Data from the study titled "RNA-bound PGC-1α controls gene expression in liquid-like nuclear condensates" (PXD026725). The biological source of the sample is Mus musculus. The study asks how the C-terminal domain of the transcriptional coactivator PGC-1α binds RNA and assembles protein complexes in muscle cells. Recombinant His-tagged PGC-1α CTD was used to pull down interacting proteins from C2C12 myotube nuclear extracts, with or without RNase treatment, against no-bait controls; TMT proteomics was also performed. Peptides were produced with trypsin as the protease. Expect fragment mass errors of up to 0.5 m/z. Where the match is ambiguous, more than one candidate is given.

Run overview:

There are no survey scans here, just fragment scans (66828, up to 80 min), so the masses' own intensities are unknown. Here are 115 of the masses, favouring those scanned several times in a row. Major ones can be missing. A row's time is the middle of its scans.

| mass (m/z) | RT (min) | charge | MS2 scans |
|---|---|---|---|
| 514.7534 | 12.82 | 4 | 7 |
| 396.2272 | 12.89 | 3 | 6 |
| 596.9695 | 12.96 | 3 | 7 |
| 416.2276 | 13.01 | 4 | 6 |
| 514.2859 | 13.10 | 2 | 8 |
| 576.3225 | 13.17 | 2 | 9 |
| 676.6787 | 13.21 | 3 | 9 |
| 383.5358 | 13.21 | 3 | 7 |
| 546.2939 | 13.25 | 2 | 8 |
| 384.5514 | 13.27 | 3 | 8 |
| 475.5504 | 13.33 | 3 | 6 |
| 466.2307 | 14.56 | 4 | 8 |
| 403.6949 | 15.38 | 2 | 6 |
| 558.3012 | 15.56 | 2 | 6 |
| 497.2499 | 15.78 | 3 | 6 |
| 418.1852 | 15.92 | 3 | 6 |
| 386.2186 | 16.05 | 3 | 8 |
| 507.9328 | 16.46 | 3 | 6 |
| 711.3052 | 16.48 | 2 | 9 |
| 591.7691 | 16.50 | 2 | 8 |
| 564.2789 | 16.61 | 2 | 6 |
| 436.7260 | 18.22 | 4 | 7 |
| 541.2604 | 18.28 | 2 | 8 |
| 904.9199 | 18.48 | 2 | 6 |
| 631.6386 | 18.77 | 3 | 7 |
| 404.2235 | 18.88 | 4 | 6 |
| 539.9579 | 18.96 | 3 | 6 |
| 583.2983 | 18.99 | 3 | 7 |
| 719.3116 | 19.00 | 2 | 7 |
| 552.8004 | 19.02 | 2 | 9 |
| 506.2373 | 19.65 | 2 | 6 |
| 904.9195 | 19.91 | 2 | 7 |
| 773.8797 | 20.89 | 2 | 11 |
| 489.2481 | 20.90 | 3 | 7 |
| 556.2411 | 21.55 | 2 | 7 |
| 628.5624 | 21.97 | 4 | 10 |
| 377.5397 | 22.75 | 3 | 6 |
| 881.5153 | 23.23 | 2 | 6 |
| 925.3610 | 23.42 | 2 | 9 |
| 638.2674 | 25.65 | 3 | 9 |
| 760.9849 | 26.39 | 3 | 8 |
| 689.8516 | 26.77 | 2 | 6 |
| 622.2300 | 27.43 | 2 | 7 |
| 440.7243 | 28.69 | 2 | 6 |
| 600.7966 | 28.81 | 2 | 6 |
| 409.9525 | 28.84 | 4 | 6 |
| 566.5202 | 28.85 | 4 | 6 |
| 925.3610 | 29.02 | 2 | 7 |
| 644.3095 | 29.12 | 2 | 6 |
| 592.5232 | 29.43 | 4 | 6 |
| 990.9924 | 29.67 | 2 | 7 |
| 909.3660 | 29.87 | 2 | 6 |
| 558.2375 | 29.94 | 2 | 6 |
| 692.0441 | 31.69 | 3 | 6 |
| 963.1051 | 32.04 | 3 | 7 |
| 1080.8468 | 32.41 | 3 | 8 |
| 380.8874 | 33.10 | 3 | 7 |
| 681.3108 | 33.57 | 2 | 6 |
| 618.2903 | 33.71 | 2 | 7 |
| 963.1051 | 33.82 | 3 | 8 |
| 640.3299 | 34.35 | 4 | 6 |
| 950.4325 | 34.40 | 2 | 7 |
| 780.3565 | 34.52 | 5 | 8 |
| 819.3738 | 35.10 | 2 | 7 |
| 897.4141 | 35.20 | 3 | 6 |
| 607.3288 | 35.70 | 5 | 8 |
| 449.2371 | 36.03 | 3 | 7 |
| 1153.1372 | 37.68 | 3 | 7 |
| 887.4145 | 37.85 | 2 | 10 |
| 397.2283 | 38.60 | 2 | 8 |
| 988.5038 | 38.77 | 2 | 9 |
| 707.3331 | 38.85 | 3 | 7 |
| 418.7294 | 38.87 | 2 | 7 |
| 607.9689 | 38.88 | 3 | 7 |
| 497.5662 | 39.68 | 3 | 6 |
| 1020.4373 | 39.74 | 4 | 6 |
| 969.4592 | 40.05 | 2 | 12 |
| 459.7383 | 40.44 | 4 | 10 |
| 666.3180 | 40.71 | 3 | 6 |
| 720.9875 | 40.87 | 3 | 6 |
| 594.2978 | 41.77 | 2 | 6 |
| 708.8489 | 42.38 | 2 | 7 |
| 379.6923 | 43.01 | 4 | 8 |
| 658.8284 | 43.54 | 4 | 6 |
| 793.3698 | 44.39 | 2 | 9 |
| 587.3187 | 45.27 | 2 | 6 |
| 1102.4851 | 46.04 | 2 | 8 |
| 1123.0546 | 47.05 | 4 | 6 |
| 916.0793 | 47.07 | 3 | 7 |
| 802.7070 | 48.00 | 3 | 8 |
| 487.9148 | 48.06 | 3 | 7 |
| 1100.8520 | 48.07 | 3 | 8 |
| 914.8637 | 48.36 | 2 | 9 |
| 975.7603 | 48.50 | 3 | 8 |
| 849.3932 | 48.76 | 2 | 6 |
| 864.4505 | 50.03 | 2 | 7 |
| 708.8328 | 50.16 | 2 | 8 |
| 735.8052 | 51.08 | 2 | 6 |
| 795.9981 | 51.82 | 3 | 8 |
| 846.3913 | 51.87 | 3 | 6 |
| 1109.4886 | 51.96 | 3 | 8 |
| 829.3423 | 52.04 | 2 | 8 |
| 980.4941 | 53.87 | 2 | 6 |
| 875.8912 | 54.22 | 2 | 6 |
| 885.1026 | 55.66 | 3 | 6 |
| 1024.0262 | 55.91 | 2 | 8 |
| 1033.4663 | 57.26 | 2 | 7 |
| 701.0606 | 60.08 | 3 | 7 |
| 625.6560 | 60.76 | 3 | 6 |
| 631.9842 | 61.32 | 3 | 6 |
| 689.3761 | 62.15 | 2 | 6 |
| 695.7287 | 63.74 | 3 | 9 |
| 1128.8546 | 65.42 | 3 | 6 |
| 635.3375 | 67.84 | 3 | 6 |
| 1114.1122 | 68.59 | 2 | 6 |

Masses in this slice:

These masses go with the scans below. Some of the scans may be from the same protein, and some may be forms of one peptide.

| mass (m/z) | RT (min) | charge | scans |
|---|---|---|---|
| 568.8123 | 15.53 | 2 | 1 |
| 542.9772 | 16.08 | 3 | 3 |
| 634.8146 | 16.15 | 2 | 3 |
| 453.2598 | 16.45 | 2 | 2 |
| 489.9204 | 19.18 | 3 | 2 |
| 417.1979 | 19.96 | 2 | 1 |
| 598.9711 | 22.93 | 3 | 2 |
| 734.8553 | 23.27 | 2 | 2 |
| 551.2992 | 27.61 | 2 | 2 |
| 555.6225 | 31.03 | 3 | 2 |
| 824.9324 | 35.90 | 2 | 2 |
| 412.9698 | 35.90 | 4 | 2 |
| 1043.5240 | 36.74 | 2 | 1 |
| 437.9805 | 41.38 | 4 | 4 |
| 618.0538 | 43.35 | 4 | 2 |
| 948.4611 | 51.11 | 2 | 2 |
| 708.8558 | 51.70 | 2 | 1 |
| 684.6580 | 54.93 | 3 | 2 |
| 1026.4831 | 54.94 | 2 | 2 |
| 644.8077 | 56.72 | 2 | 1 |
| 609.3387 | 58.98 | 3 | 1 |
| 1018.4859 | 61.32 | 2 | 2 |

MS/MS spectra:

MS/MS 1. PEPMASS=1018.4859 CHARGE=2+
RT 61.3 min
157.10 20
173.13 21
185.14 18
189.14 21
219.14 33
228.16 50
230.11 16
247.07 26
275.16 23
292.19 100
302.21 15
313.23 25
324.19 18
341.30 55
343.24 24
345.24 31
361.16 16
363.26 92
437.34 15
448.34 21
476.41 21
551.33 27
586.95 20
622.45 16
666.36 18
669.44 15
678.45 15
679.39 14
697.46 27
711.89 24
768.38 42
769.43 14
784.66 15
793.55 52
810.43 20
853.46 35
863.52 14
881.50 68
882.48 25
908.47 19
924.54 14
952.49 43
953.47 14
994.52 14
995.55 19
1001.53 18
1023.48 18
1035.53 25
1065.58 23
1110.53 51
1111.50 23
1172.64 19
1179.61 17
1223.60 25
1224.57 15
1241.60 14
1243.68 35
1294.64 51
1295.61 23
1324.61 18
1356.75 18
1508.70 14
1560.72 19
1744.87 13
Identified fragments: 219.14 -> y2, 275.16 -> b2-NH3, 292.19 -> b2, 302.21 -> y3-H2O, 345.24 -> b3-H2O, 363.26 -> b3, 448.34 -> a4, 476.41 -> b4, 586.95 -> b10 2+, 622.45 -> b11 2+, 678.45 -> b6, 793.55 -> y7 or b14 2+, 1001.53 -> y9, 1035.53 -> b9, 1172.64 -> b10, 1243.68 -> b11, 1356.75 -> b12, 1560.72 -> y14, 1744.87 -> y16
Proposed sequence: YKAISDELDHALNDMTSI
Posterior probability: 0.99
Alternative assignments: none

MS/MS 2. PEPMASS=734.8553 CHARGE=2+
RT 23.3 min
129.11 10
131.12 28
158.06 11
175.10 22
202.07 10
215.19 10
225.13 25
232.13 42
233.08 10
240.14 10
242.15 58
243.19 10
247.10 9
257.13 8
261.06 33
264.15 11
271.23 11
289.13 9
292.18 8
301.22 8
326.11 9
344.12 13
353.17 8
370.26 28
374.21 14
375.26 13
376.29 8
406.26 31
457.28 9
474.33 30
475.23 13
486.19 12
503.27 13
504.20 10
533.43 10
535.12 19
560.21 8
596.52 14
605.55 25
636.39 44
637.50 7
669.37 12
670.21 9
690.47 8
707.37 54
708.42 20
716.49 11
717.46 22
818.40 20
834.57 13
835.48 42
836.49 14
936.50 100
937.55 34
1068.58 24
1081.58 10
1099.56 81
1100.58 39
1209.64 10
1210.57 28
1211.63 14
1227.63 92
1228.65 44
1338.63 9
Identified fragments: 158.06 -> y1-NH3, 175.10 -> y1, 215.19 -> y2-NH3, 225.13 -> b2-NH3, 232.13 -> y2, 242.15 -> b2, 301.22 -> y3-H2O, 353.17 -> b3-NH3, 370.26 -> b3, 406.26 -> y4, 533.43 -> b4, 636.39 -> y6, 637.50 -> y6 isotope, 707.37 -> y7, 708.42 -> y7 isotope, 818.40 -> y8-NH3, 835.48 -> y8, 836.49 -> y8 isotope, 936.50 -> y9, 937.55 -> y9 isotope, 1081.58 -> y10-H2O, 1099.56 -> y10, 1100.58 -> y10 isotope, 1209.64 -> y11-H2O or a11, 1210.57 -> y11-NH3, 1211.63 -> y11-NH3 isotope, 1227.63 -> y11, 1228.65 -> y11 isotope, 1338.63 -> y12-NH3
Proposed sequence: LQQYTQATESSGR
Posterior probability: 0.99
Alternative assignments: none

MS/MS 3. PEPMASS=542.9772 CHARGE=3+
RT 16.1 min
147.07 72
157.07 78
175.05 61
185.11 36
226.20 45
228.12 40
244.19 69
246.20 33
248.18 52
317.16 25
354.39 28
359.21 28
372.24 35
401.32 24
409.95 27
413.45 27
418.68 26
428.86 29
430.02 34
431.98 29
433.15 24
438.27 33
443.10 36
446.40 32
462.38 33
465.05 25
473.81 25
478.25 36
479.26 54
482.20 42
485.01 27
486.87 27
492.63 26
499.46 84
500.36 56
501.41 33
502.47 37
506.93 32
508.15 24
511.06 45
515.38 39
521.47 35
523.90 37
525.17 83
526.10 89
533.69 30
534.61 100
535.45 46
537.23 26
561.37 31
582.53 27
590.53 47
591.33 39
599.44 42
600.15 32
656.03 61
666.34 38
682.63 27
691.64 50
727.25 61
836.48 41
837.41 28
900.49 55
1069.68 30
Identified fragments: 147.07 -> y1, 175.05 -> b2, 226.20 -> y2-H2O, 244.19 -> y2, 246.20 -> b3, 317.16 -> b4, 372.24 -> y3, 401.32 -> b8 2+, 478.25 -> y8 2+, 485.01 -> y13 3+, 537.23 -> parent-H2O 3+, 599.44 -> y10 2+, 656.03 -> y11 2+, 682.63 -> y12-H2O 2+, 691.64 -> y12 2+, 727.25 -> y13 2+, 1069.68 -> y9
Proposed sequence: SSAAIQNETPKKKPK
Posterior probability: 0.99
Alternative assignments: none

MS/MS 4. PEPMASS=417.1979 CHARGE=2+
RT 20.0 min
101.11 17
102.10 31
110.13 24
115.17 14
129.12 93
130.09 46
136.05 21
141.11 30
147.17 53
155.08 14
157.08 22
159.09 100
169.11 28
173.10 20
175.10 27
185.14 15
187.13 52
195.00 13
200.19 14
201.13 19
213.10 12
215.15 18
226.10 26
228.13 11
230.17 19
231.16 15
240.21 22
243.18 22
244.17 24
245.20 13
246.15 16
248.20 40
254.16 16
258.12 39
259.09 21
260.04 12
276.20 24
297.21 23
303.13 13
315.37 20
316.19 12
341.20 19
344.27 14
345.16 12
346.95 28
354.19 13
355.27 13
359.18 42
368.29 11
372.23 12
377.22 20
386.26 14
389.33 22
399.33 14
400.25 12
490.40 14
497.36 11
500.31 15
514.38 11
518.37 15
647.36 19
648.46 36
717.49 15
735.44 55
Identified fragments: no assignments
Proposed sequence: no confident match

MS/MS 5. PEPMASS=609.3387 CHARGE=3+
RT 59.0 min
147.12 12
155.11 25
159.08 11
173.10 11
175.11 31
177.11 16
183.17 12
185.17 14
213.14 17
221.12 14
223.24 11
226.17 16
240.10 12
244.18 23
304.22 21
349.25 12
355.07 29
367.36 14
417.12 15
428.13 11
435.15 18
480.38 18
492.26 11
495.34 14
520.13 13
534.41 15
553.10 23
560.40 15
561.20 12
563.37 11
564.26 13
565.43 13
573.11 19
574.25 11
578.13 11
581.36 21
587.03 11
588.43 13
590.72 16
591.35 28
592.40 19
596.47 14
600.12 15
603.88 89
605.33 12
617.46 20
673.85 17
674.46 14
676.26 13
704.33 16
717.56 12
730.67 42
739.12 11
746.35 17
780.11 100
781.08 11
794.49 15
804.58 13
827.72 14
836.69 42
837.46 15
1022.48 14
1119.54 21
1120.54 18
Identified fragments: no assignments
Proposed sequence: no peptide assigned

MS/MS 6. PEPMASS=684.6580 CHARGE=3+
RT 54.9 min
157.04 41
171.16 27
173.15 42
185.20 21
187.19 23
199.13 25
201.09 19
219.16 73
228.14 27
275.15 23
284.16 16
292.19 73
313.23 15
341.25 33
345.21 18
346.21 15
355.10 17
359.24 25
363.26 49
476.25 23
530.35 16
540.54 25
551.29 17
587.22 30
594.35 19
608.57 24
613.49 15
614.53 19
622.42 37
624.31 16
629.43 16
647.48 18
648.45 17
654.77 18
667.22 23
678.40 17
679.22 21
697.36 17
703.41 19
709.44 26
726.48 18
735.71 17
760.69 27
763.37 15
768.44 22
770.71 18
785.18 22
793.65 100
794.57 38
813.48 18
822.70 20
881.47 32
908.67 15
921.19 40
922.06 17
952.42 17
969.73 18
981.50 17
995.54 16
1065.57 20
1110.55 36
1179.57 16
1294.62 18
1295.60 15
Compared with scan 1, this peptide measures about 15.99 Da heavier. The peaks in common include scan 1's b2, b3, b4, b6, b10 2+, b11 2+ and y2.
Identified fragments: 201.09 -> y2-H2O, 219.16 -> y2, 275.15 -> b2-NH3, 292.19 -> b2, 345.21 -> b3-H2O, 363.26 -> b3, 476.25 -> b4, 587.22 -> b10 2+, 613.49 -> b11-H2O 2+, 622.42 -> b11 2+, 678.40 -> b6, 793.65 -> b14 2+, 908.67 -> b16-H2O 2+
Proposed sequence: YKAISDELDHALNDM[+15.9949]TSI
Posterior probability: 0.99
Alternative assignments: none

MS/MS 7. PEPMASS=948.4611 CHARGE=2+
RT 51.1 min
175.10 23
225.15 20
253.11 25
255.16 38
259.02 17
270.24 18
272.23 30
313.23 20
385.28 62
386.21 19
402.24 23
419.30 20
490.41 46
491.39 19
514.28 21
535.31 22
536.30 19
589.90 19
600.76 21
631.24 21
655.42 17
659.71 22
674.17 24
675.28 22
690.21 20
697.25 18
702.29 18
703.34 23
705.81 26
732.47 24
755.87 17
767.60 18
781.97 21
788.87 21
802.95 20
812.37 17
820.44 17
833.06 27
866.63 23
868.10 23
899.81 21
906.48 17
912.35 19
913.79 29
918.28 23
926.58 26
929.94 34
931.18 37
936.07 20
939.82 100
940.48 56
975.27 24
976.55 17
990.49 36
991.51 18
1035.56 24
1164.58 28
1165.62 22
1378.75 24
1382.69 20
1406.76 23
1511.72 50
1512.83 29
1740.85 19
Identified fragments: 175.10 -> y1, 255.16 -> y2-NH3, 270.24 -> b2, 272.23 -> y2, 385.28 -> b3, 386.21 -> b3 isotope, 402.24 -> y3-NH3, 419.30 -> y3, 490.41 -> y4, 491.39 -> y4 isotope, 514.28 -> b4, 732.47 -> y6, 906.48 -> b7, 939.82 -> parent-H2O 2+, 990.49 -> y8, 991.51 -> y8 isotope, 1035.56 -> b8, 1164.58 -> b9, 1165.62 -> b9 isotope, 1378.75 -> a11, 1382.69 -> y11, 1406.76 -> b11, 1511.72 -> y12, 1512.83 -> y12 isotope
Proposed sequence: RLDEYTQEEIEAFPR
Posterior probability: 0.99
Alternative assignments: none

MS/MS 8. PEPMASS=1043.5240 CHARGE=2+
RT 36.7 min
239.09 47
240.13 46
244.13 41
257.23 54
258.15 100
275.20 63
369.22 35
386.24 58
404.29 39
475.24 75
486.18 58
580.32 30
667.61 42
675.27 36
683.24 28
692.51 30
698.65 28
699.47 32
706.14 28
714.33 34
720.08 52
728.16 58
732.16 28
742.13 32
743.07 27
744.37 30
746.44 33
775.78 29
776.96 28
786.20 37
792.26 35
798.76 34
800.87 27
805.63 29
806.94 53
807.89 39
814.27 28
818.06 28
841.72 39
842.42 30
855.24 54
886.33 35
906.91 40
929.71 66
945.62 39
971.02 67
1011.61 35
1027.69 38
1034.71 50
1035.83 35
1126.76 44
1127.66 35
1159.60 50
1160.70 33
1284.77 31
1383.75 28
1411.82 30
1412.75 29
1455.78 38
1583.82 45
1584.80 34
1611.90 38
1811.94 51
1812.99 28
Identified fragments: 257.23 -> y2-H2O, 275.20 -> y2, 404.29 -> y3, 475.24 -> y4, 486.18 -> b4, 580.32 -> y10 2+, 675.27 -> y6, 699.47 -> b6, 742.13 -> b13 2+, 744.37 -> y13 2+, 800.87 -> y14 2+, 929.71 -> y16 2+, 1034.71 -> parent-H2O 2+, 1159.60 -> y10, 1160.70 -> y10 isotope, 1383.75 -> a12, 1411.82 -> b12, 1412.75 -> b12 isotope, 1611.90 -> b14, 1811.94 -> b16, 1812.99 -> b16 isotope
Proposed sequence: LDKENVLDRAEQAEAEQK
Posterior probability: 0.99
Alternative assignments: none

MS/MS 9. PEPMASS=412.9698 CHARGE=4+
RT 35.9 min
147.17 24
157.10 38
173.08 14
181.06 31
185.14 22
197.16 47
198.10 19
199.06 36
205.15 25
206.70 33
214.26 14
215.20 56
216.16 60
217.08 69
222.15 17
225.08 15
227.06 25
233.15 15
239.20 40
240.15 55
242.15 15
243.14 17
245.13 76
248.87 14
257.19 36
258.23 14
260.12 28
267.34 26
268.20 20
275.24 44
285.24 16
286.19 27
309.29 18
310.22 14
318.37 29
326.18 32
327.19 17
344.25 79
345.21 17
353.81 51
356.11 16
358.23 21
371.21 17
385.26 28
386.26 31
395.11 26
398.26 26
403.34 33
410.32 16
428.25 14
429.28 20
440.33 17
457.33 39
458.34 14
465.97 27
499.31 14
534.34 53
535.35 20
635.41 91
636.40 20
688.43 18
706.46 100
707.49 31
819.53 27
Identified fragments: 147.17 -> y1, 216.16 -> b2, 275.24 -> y2, 318.37 -> y5 2+, 344.25 -> b3, 353.81 -> y6 2+, 385.26 -> y3-H2O, 403.34 -> y3, 410.32 -> y7 2+, 440.33 -> b4-NH3, 457.33 -> b4, 458.34 -> b4 isotope, 534.34 -> y4, 535.35 -> y4 isotope, 635.41 -> y5, 636.40 -> y5 isotope, 706.46 -> y6, 707.49 -> y6 isotope, 819.53 -> y7
Proposed sequence: SKQLEDELATMQKK
Posterior probability: 0.99
Alternative assignments: none

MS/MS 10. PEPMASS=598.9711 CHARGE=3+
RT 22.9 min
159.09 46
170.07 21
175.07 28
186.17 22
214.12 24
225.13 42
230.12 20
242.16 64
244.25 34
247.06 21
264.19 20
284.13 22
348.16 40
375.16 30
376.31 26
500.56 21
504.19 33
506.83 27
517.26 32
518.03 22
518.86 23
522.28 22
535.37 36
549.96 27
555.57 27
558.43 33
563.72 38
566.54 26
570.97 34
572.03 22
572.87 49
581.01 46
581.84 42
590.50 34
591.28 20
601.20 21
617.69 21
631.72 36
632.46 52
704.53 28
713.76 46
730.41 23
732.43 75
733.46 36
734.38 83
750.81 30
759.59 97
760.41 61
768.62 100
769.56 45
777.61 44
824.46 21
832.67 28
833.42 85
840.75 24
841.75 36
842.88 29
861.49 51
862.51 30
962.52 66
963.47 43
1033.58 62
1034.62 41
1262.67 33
Against scan 2, this peptide measures about 326.20 Da heavier. Recurring here: that scan's b2. Moved by the same mass: scan 2's y2 to 558.43 (y5 here), y4 to 732.43 (y7 here), y6 to 962.52 (y9 here), y7 to 1033.58 (y10 here), y9 to 1262.67 (y12 here).
Identified fragments: 214.12 -> a2, 225.13 -> b2-NH3, 242.16 -> b2, 244.25 -> y2, 517.26 -> y10 2+, 518.86 -> y14 3+, 558.43 -> y5, 631.72 -> y12 2+, 704.53 -> y13-H2O 2+, 713.76 -> y13 2+, 732.43 -> y7, 733.46 -> y7 isotope, 777.61 -> y14 2+, 832.67 -> y15-H2O 2+, 833.42 -> b7, 841.75 -> y15 2+, 861.49 -> y8, 862.51 -> y8 isotope, 962.52 -> y9, 963.47 -> y9 isotope, 1033.58 -> y10, 1034.62 -> y10 isotope, 1262.67 -> y12
Proposed sequence: LQQYTQATESSGRTPK
Posterior probability: 0.99
Alternative assignments: none

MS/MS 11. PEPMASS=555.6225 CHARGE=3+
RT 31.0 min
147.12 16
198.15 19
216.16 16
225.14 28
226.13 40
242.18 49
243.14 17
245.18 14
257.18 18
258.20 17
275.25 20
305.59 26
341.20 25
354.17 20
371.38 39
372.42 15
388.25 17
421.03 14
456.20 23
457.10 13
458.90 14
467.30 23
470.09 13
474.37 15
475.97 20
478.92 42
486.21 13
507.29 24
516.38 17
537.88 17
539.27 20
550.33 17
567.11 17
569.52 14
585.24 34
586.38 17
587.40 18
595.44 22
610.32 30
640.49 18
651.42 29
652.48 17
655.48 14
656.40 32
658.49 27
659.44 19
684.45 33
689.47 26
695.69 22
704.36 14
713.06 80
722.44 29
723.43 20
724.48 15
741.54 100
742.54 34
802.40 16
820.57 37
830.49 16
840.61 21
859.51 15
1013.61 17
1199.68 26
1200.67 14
Against scan 9, this peptide measures about 16.00 Da heavier. Shared peaks include that scan's b2, y1 and y2. Shifted by that mass: scan 9's y4 to 550.33, y5 to 651.42, y6 to 722.44.
Identified fragments: 147.12 -> y1, 198.15 -> b2-H2O, 216.16 -> b2, 257.18 -> y2-H2O, 275.25 -> y2, 550.33 -> y4, 651.42 -> y5, 695.69 -> b12 2+, 704.36 -> y6-H2O, 722.44 -> y6, 830.49 -> b7
Proposed sequence: SKQLEDELATM[+15.9949]QKK
Posterior probability: 0.99
Alternative assignments: none

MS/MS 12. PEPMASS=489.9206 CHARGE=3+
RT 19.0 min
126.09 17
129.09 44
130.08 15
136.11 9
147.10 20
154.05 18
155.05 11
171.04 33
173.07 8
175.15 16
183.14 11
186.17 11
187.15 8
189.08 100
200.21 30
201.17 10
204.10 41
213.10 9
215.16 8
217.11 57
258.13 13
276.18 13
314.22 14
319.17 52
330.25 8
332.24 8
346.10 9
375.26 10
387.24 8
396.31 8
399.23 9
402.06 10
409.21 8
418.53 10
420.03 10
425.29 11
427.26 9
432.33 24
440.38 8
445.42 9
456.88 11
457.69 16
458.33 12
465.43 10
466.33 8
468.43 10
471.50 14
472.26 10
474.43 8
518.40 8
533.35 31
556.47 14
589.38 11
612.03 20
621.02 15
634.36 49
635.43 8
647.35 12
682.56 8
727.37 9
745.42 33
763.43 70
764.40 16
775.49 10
Identified fragments: no assignments
Proposed sequence: unknown

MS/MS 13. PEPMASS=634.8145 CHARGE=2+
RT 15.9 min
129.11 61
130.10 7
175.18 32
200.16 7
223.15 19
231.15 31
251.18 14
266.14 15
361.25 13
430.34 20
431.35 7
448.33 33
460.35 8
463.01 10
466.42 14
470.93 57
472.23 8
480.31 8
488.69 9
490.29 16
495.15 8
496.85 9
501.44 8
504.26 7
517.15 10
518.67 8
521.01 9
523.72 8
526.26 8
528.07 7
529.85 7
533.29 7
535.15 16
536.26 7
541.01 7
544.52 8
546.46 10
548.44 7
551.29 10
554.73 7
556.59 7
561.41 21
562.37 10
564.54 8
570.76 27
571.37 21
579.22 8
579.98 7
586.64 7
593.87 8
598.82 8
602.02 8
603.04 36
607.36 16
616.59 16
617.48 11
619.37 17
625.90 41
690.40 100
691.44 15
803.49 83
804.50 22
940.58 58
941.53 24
Identified fragments: 175.18 -> y1, 361.25 -> y3, 448.33 -> b4-H2O, 466.42 -> b4, 470.93 -> y8 2+, 490.29 -> y4, 535.15 -> y9 2+, 561.41 -> b5-H2O, 619.37 -> y5, 625.90 -> parent-H2O 2+, 690.40 -> y6, 691.44 -> y6 isotope, 803.49 -> y7, 804.50 -> y7 isotope, 940.58 -> y8, 941.53 -> y8 isotope
Proposed sequence: EAKHIAEEADR
Posterior probability: 0.99
Alternative assignments: none

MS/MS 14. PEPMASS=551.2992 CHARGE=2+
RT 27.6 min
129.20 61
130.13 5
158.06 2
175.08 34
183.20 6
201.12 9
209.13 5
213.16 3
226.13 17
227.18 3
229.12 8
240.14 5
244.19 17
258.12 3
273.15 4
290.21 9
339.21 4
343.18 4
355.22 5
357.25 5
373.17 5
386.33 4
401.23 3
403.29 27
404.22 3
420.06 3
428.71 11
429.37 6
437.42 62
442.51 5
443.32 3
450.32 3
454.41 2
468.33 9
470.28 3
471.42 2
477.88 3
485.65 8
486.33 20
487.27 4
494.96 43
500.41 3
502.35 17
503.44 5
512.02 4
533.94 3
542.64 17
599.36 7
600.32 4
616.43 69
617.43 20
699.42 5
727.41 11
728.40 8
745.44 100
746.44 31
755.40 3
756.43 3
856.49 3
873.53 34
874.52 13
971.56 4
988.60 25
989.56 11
Against scan 8, this peptide measures about 984.45 Da lighter. Recurring here: that scan's b4 and b6. Moved by the same mass, divided by the ion's charge: scan 8's y10 to 175.08 (y1 here), y16 2+ to 437.42 (y7 2+ here).
Identified fragments: 158.06 -> y1-NH3, 175.08 -> y1, 201.12 -> a2, 229.12 -> b2, 273.15 -> y2-NH3, 290.21 -> y2, 339.21 -> b3-H2O, 357.25 -> b3, 386.33 -> y3-NH3, 403.29 -> y3, 404.22 -> y3 isotope, 437.42 -> y7 2+, 468.33 -> b4-H2O, 486.33 -> b4, 487.27 -> b4 isotope, 494.96 -> y8 2+, 502.35 -> y4, 503.44 -> y4 isotope, 542.64 -> parent-H2O 2+, 599.36 -> y5-NH3, 600.32 -> b5, 616.43 -> y5, 617.43 -> y5 isotope, 699.42 -> b6, 727.41 -> y6-H2O, 745.44 -> y6, 746.44 -> y6 isotope, 856.49 -> y7-NH3, 873.53 -> y7, 874.52 -> y7 isotope, 971.56 -> y8-NH3, 988.60 -> y8, 989.56 -> y8 isotope
Proposed sequence: LDKENVLDR
Posterior probability: 0.99
Alternative assignments: none

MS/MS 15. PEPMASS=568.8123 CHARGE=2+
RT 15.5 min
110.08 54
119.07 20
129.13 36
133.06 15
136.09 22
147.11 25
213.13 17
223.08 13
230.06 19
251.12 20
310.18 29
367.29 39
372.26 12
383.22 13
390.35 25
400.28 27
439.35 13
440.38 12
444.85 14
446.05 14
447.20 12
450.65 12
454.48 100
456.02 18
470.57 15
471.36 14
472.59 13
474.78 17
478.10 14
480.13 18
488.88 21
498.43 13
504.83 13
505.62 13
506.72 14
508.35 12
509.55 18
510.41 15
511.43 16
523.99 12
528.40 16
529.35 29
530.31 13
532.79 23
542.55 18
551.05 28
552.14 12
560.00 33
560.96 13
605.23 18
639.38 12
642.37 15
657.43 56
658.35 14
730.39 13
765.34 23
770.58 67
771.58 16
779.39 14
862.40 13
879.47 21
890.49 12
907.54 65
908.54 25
Identified fragments: 110.08 -> imm H, 129.13 -> y1-H2O, 147.11 -> y1, 213.13 -> b2-NH3, 230.06 -> b2, 310.18 -> b3-NH3, 367.29 -> b6 2+, 454.48 -> y7 2+, 504.83 -> y8 2+, 560.00 -> parent-H2O 2+, 862.40 -> b7, 890.49 -> y7-NH3, 907.54 -> y7, 908.54 -> y7 isotope
Proposed sequence: QTPHLREQK
Posterior probability: 0.98
Alternative assignments: none

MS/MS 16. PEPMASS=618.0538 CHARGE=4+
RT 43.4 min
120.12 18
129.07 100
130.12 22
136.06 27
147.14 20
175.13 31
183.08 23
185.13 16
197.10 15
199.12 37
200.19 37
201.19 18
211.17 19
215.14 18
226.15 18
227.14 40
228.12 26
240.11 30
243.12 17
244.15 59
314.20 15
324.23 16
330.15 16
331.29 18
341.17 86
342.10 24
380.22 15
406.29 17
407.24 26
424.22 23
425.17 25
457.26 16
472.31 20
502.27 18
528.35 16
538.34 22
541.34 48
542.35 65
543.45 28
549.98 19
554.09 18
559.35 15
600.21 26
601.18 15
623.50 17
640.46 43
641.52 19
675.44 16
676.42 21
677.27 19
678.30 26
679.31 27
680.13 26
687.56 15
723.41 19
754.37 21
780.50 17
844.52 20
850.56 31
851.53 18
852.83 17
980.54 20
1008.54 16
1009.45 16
Identified fragments: no assignments
Proposed sequence: no reliable match

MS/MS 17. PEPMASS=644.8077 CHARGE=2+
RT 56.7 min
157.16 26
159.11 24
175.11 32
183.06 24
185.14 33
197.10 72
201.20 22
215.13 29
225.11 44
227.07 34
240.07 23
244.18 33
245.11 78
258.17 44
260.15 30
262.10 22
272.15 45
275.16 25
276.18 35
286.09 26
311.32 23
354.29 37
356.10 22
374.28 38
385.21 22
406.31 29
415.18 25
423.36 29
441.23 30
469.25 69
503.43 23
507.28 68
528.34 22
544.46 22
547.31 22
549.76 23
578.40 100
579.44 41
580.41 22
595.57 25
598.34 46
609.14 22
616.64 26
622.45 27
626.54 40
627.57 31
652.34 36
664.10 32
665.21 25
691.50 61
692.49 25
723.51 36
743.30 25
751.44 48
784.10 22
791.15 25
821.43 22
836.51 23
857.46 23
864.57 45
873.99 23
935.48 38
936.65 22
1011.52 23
Identified fragments: 197.10 -> a2, 225.11 -> b2, 275.16 -> y2, 354.29 -> b3, 406.31 -> y3, 441.23 -> a4, 469.25 -> b4, 507.28 -> y4, 578.40 -> y5, 579.44 -> y5 isotope, 598.34 -> b5, 691.50 -> y6, 692.49 -> y6 isotope, 935.48 -> y8, 936.65 -> y8 isotope
Proposed sequence: [-17.0265]-QLEDELATMQK
Posterior probability: 0.99
Alternative assignments: none

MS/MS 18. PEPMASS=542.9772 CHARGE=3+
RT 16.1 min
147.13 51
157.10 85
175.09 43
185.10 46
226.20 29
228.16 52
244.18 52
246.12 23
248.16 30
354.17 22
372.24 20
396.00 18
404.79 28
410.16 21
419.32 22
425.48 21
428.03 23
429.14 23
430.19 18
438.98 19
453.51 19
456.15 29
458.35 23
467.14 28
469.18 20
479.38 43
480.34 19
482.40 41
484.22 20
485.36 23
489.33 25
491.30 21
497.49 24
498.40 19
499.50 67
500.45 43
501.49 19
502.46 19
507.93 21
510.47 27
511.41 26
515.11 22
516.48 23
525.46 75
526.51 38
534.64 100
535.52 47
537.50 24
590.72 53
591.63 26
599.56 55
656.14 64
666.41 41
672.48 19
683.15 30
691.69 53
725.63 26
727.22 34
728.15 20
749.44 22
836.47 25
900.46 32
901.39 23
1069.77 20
Same precursor as scan 3 and at about the same time. The peaks in common include that scan's y1, y2, y3, y9, y10 2+, y11 2+, y12 2+ and y13 2+.
Identified fragments: 147.13 -> y1, 157.10 -> b2-H2O, 175.09 -> b2, 226.20 -> y2-H2O, 228.16 -> b3-H2O, 244.18 -> y2, 246.12 -> b3, 372.24 -> y3, 482.40 -> y4-H2O, 491.30 -> b10-H2O 2+, 599.56 -> y10 2+, 656.14 -> y11 2+, 672.48 -> b7, 691.69 -> y12 2+, 725.63 -> y6, 727.22 -> y13 2+, 1069.77 -> y9
Proposed sequence: SSAAIQNETPKKKPK
Posterior probability: 0.99
Alternative assignments: none

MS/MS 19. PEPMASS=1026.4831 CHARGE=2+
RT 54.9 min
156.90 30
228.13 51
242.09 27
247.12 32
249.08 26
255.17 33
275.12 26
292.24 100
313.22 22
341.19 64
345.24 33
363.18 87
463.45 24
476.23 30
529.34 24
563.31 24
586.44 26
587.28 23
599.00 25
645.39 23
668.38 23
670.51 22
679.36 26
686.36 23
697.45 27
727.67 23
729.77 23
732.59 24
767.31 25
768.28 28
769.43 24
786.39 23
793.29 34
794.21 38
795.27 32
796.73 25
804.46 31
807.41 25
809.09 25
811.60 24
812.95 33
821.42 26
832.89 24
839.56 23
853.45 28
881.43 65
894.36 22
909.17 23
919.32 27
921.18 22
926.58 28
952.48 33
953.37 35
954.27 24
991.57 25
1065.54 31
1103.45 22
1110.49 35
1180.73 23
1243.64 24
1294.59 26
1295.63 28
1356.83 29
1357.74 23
Same neutral mass as scan 6, in a different charge state and at about the same time. Shared peaks include scan 6's b2, b3 and b4.
Identified fragments: 275.12 -> b2-NH3, 292.24 -> b2, 345.24 -> b3-H2O, 363.18 -> b3, 476.23 -> b4, 563.31 -> b5, 807.41 -> b7, 1243.64 -> b11, 1356.83 -> b12, 1357.74 -> b12 isotope
Proposed sequence: YKAISDELDHALNDM[+15.9949]TSI
Posterior probability: 0.99
Alternative assignments: none

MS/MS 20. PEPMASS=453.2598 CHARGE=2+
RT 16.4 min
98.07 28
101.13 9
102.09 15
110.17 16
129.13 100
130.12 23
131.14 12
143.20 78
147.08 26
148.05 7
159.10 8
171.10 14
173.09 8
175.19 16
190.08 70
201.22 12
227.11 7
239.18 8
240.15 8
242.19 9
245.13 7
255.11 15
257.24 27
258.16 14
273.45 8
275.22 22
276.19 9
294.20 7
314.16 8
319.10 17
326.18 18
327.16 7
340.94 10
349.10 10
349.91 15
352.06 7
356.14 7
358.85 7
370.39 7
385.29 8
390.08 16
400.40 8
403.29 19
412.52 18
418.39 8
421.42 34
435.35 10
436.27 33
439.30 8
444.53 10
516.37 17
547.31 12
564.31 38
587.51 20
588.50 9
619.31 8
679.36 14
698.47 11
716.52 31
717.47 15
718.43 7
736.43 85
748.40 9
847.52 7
Identified fragments: 129.13 -> y1-H2O, 147.08 -> y1, 190.08 -> b1, 257.24 -> y2-H2O, 275.22 -> y2, 294.20 -> y5 2+, 319.10 -> b2, 358.85 -> y6 2+, 385.29 -> y3-H2O, 390.08 -> b3, 403.29 -> y3, 444.53 -> parent-H2O 2+, 516.37 -> y4, 587.51 -> y5, 588.50 -> y5 isotope, 698.47 -> y6-H2O, 716.52 -> y6, 717.47 -> y6 isotope
Proposed sequence: [+42.0106]-M[+15.9949]EAIKKK
Posterior probability: 0.99
Alternative assignments: none

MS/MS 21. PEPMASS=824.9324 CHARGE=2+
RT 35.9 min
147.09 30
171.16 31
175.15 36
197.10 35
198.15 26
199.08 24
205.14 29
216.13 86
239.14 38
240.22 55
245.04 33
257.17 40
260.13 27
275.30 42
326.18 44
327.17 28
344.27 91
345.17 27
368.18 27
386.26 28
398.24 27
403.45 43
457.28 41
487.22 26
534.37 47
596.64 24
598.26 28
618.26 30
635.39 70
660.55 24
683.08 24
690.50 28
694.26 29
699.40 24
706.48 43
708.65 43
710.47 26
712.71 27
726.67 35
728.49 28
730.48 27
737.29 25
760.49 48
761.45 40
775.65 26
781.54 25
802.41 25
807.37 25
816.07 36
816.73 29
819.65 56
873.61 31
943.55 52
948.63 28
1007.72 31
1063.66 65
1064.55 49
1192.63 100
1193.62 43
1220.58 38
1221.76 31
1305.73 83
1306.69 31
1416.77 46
The same neutral mass as scan 9, at another charge and at about the same time. Shared peaks include scan 9's b4, y1, y2, y3, y4, y5, y6 and y7.
Identified fragments: 147.09 -> y1, 216.13 -> b2, 257.17 -> y2-H2O, 275.30 -> y2, 326.18 -> b3-H2O, 344.27 -> b3, 386.26 -> y3-NH3, 403.45 -> y3, 457.28 -> b4, 534.37 -> y4, 635.39 -> y5, 706.48 -> y6, 781.54 -> y13 2+, 816.07 -> parent-H2O 2+, 819.65 -> y7, 943.55 -> b8, 948.63 -> y8, 1063.66 -> y9, 1064.55 -> y9 isotope, 1192.63 -> y10, 1193.62 -> y10 isotope, 1305.73 -> y11, 1306.69 -> y11 isotope
Proposed sequence: SKQLEDELATMQKK
Posterior probability: 0.99
Alternative assignments: none

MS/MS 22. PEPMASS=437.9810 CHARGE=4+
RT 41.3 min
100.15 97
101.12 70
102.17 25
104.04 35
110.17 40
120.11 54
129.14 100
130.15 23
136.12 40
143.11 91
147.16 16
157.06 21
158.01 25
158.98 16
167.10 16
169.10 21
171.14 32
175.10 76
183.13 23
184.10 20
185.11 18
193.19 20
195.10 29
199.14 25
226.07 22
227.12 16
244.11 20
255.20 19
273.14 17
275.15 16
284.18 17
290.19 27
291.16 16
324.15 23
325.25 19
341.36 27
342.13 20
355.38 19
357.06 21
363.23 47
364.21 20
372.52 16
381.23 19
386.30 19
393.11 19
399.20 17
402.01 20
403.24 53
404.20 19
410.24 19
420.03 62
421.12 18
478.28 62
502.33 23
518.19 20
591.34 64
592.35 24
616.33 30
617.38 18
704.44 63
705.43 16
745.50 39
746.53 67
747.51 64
Against scan 14, this peptide measures about 647.31 Da heavier. Shared peaks include that scan's y1, y2, y3, y4, y5 and y6.
Identified fragments: 104.04 -> imm M, 120.11 -> a1, 175.10 -> y1, 273.14 -> y2-NH3, 290.19 -> y2, 381.23 -> b6 2+, 403.24 -> y3, 404.20 -> y3 isotope, 502.33 -> y4, 616.33 -> y5, 745.50 -> y6
Proposed sequence: M[+15.9949]QMLKLDKENVLDR
Posterior probability: 0.55
Alternative assignments: MQM[+15.9949]LKLDKENVLDR 0.45
The peaks do not settle the modification site.

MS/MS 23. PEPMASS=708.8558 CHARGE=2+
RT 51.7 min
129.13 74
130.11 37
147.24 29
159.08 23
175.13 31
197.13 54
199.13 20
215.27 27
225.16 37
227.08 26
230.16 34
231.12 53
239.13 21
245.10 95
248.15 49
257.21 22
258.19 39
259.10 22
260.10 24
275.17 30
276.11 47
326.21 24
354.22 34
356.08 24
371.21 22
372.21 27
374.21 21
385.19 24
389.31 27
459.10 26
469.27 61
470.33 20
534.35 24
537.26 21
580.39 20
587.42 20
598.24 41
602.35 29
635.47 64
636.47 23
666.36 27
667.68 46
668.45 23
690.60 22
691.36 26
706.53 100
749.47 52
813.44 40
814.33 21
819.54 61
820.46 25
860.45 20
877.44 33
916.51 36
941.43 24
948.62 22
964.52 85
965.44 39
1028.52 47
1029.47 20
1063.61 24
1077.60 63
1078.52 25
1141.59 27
Relative to scan 17, this peptide measures about 128.10 Da heavier. Shared peaks include scan 17's b2, b3, b4 and b5. Moved by the same mass: that scan's y3 to 534.35 (y4 here), y4 to 635.47 (y5 here), y5 to 706.53 (y6 here), y6 to 819.54 (y7 here), y8 to 1063.61 (y9 here).
Identified fragments: 129.13 -> y1-H2O, 147.24 -> y1, 197.13 -> a2, 225.16 -> b2, 257.21 -> y2-H2O, 275.17 -> y2, 326.21 -> a3, 354.22 -> b3, 469.27 -> b4, 470.33 -> b4 isotope, 534.35 -> y4, 580.39 -> b5-H2O, 598.24 -> b5, 635.47 -> y5, 636.47 -> y5 isotope, 706.53 -> y6, 819.54 -> y7, 820.46 -> y7 isotope, 948.62 -> y8, 1063.61 -> y9
Proposed sequence: [-17.0265]-QLEDELATMQKK
Posterior probability: 0.99
Alternative assignments: none

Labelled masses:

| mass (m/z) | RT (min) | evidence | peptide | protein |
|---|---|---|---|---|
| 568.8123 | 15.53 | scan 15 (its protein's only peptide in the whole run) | QTPHLREQK | Mterf4 (rests on one peptide) |
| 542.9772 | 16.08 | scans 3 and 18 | SSAAIQNETPKKKPK | Fam76b |
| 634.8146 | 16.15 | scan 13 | EAKHIAEEADR | Tpm3 |
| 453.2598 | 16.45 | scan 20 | [+42.0106]-M[+15.9949]EAIKKK | Tpm3 (or a close relative) |
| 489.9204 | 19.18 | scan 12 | unknown | - |
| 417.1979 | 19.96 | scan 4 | unknown | - |
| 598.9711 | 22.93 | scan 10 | LQQYTQATESSGRTPK | Lsp1 |
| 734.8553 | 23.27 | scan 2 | LQQYTQATESSGR | Lsp1 |
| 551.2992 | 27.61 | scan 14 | LDKENVLDR | Tpm3 |
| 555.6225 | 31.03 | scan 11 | SKQLEDELATM[+15.9949]QKK | Tpm3 |
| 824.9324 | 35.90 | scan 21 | SKQLEDELATMQKK | Tpm3 |
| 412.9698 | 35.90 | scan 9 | SKQLEDELATMQKK | Tpm3 |
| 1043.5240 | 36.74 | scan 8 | LDKENVLDRAEQAEAEQK | Tpm3 |
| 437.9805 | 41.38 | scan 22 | M[+15.9949]QMLKLDKENVLDR (site uncertain) | Tpm3 |
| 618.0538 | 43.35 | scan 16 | unknown | - |
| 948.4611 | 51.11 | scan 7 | RLDEYTQEEIEAFPR | Mrpl13 |
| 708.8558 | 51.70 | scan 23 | [-17.0265]-QLEDELATMQKK | Tpm3 |
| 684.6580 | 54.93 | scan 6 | YKAISDELDHALNDM[+15.9949]TSI | Tpm3 |
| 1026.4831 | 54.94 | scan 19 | YKAISDELDHALNDM[+15.9949]TSI | Tpm3 |
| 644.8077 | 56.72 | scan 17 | [-17.0265]-QLEDELATMQK | Tpm3 |
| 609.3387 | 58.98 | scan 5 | unknown | - |
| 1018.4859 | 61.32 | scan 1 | YKAISDELDHALNDMTSI | Tpm3 |

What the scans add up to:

- Scans 1, 6, 8, 9, 11, 13, 14, 17, 19, 20, 21, 22 and 23: 9 peptides of Tropomyosin alpha-3 chain (Tpm3, P21107). These scans cover residues 2-31, 37-50, 151-161 and 268-285 of its 285 residues. 1 of the peptides could also come from a close relative.
- Scans 2 and 10: 2 peptides of Lymphocyte-specific protein 1 (Lsp1, P19973). These scans cover residues 222-237 of its 330 residues.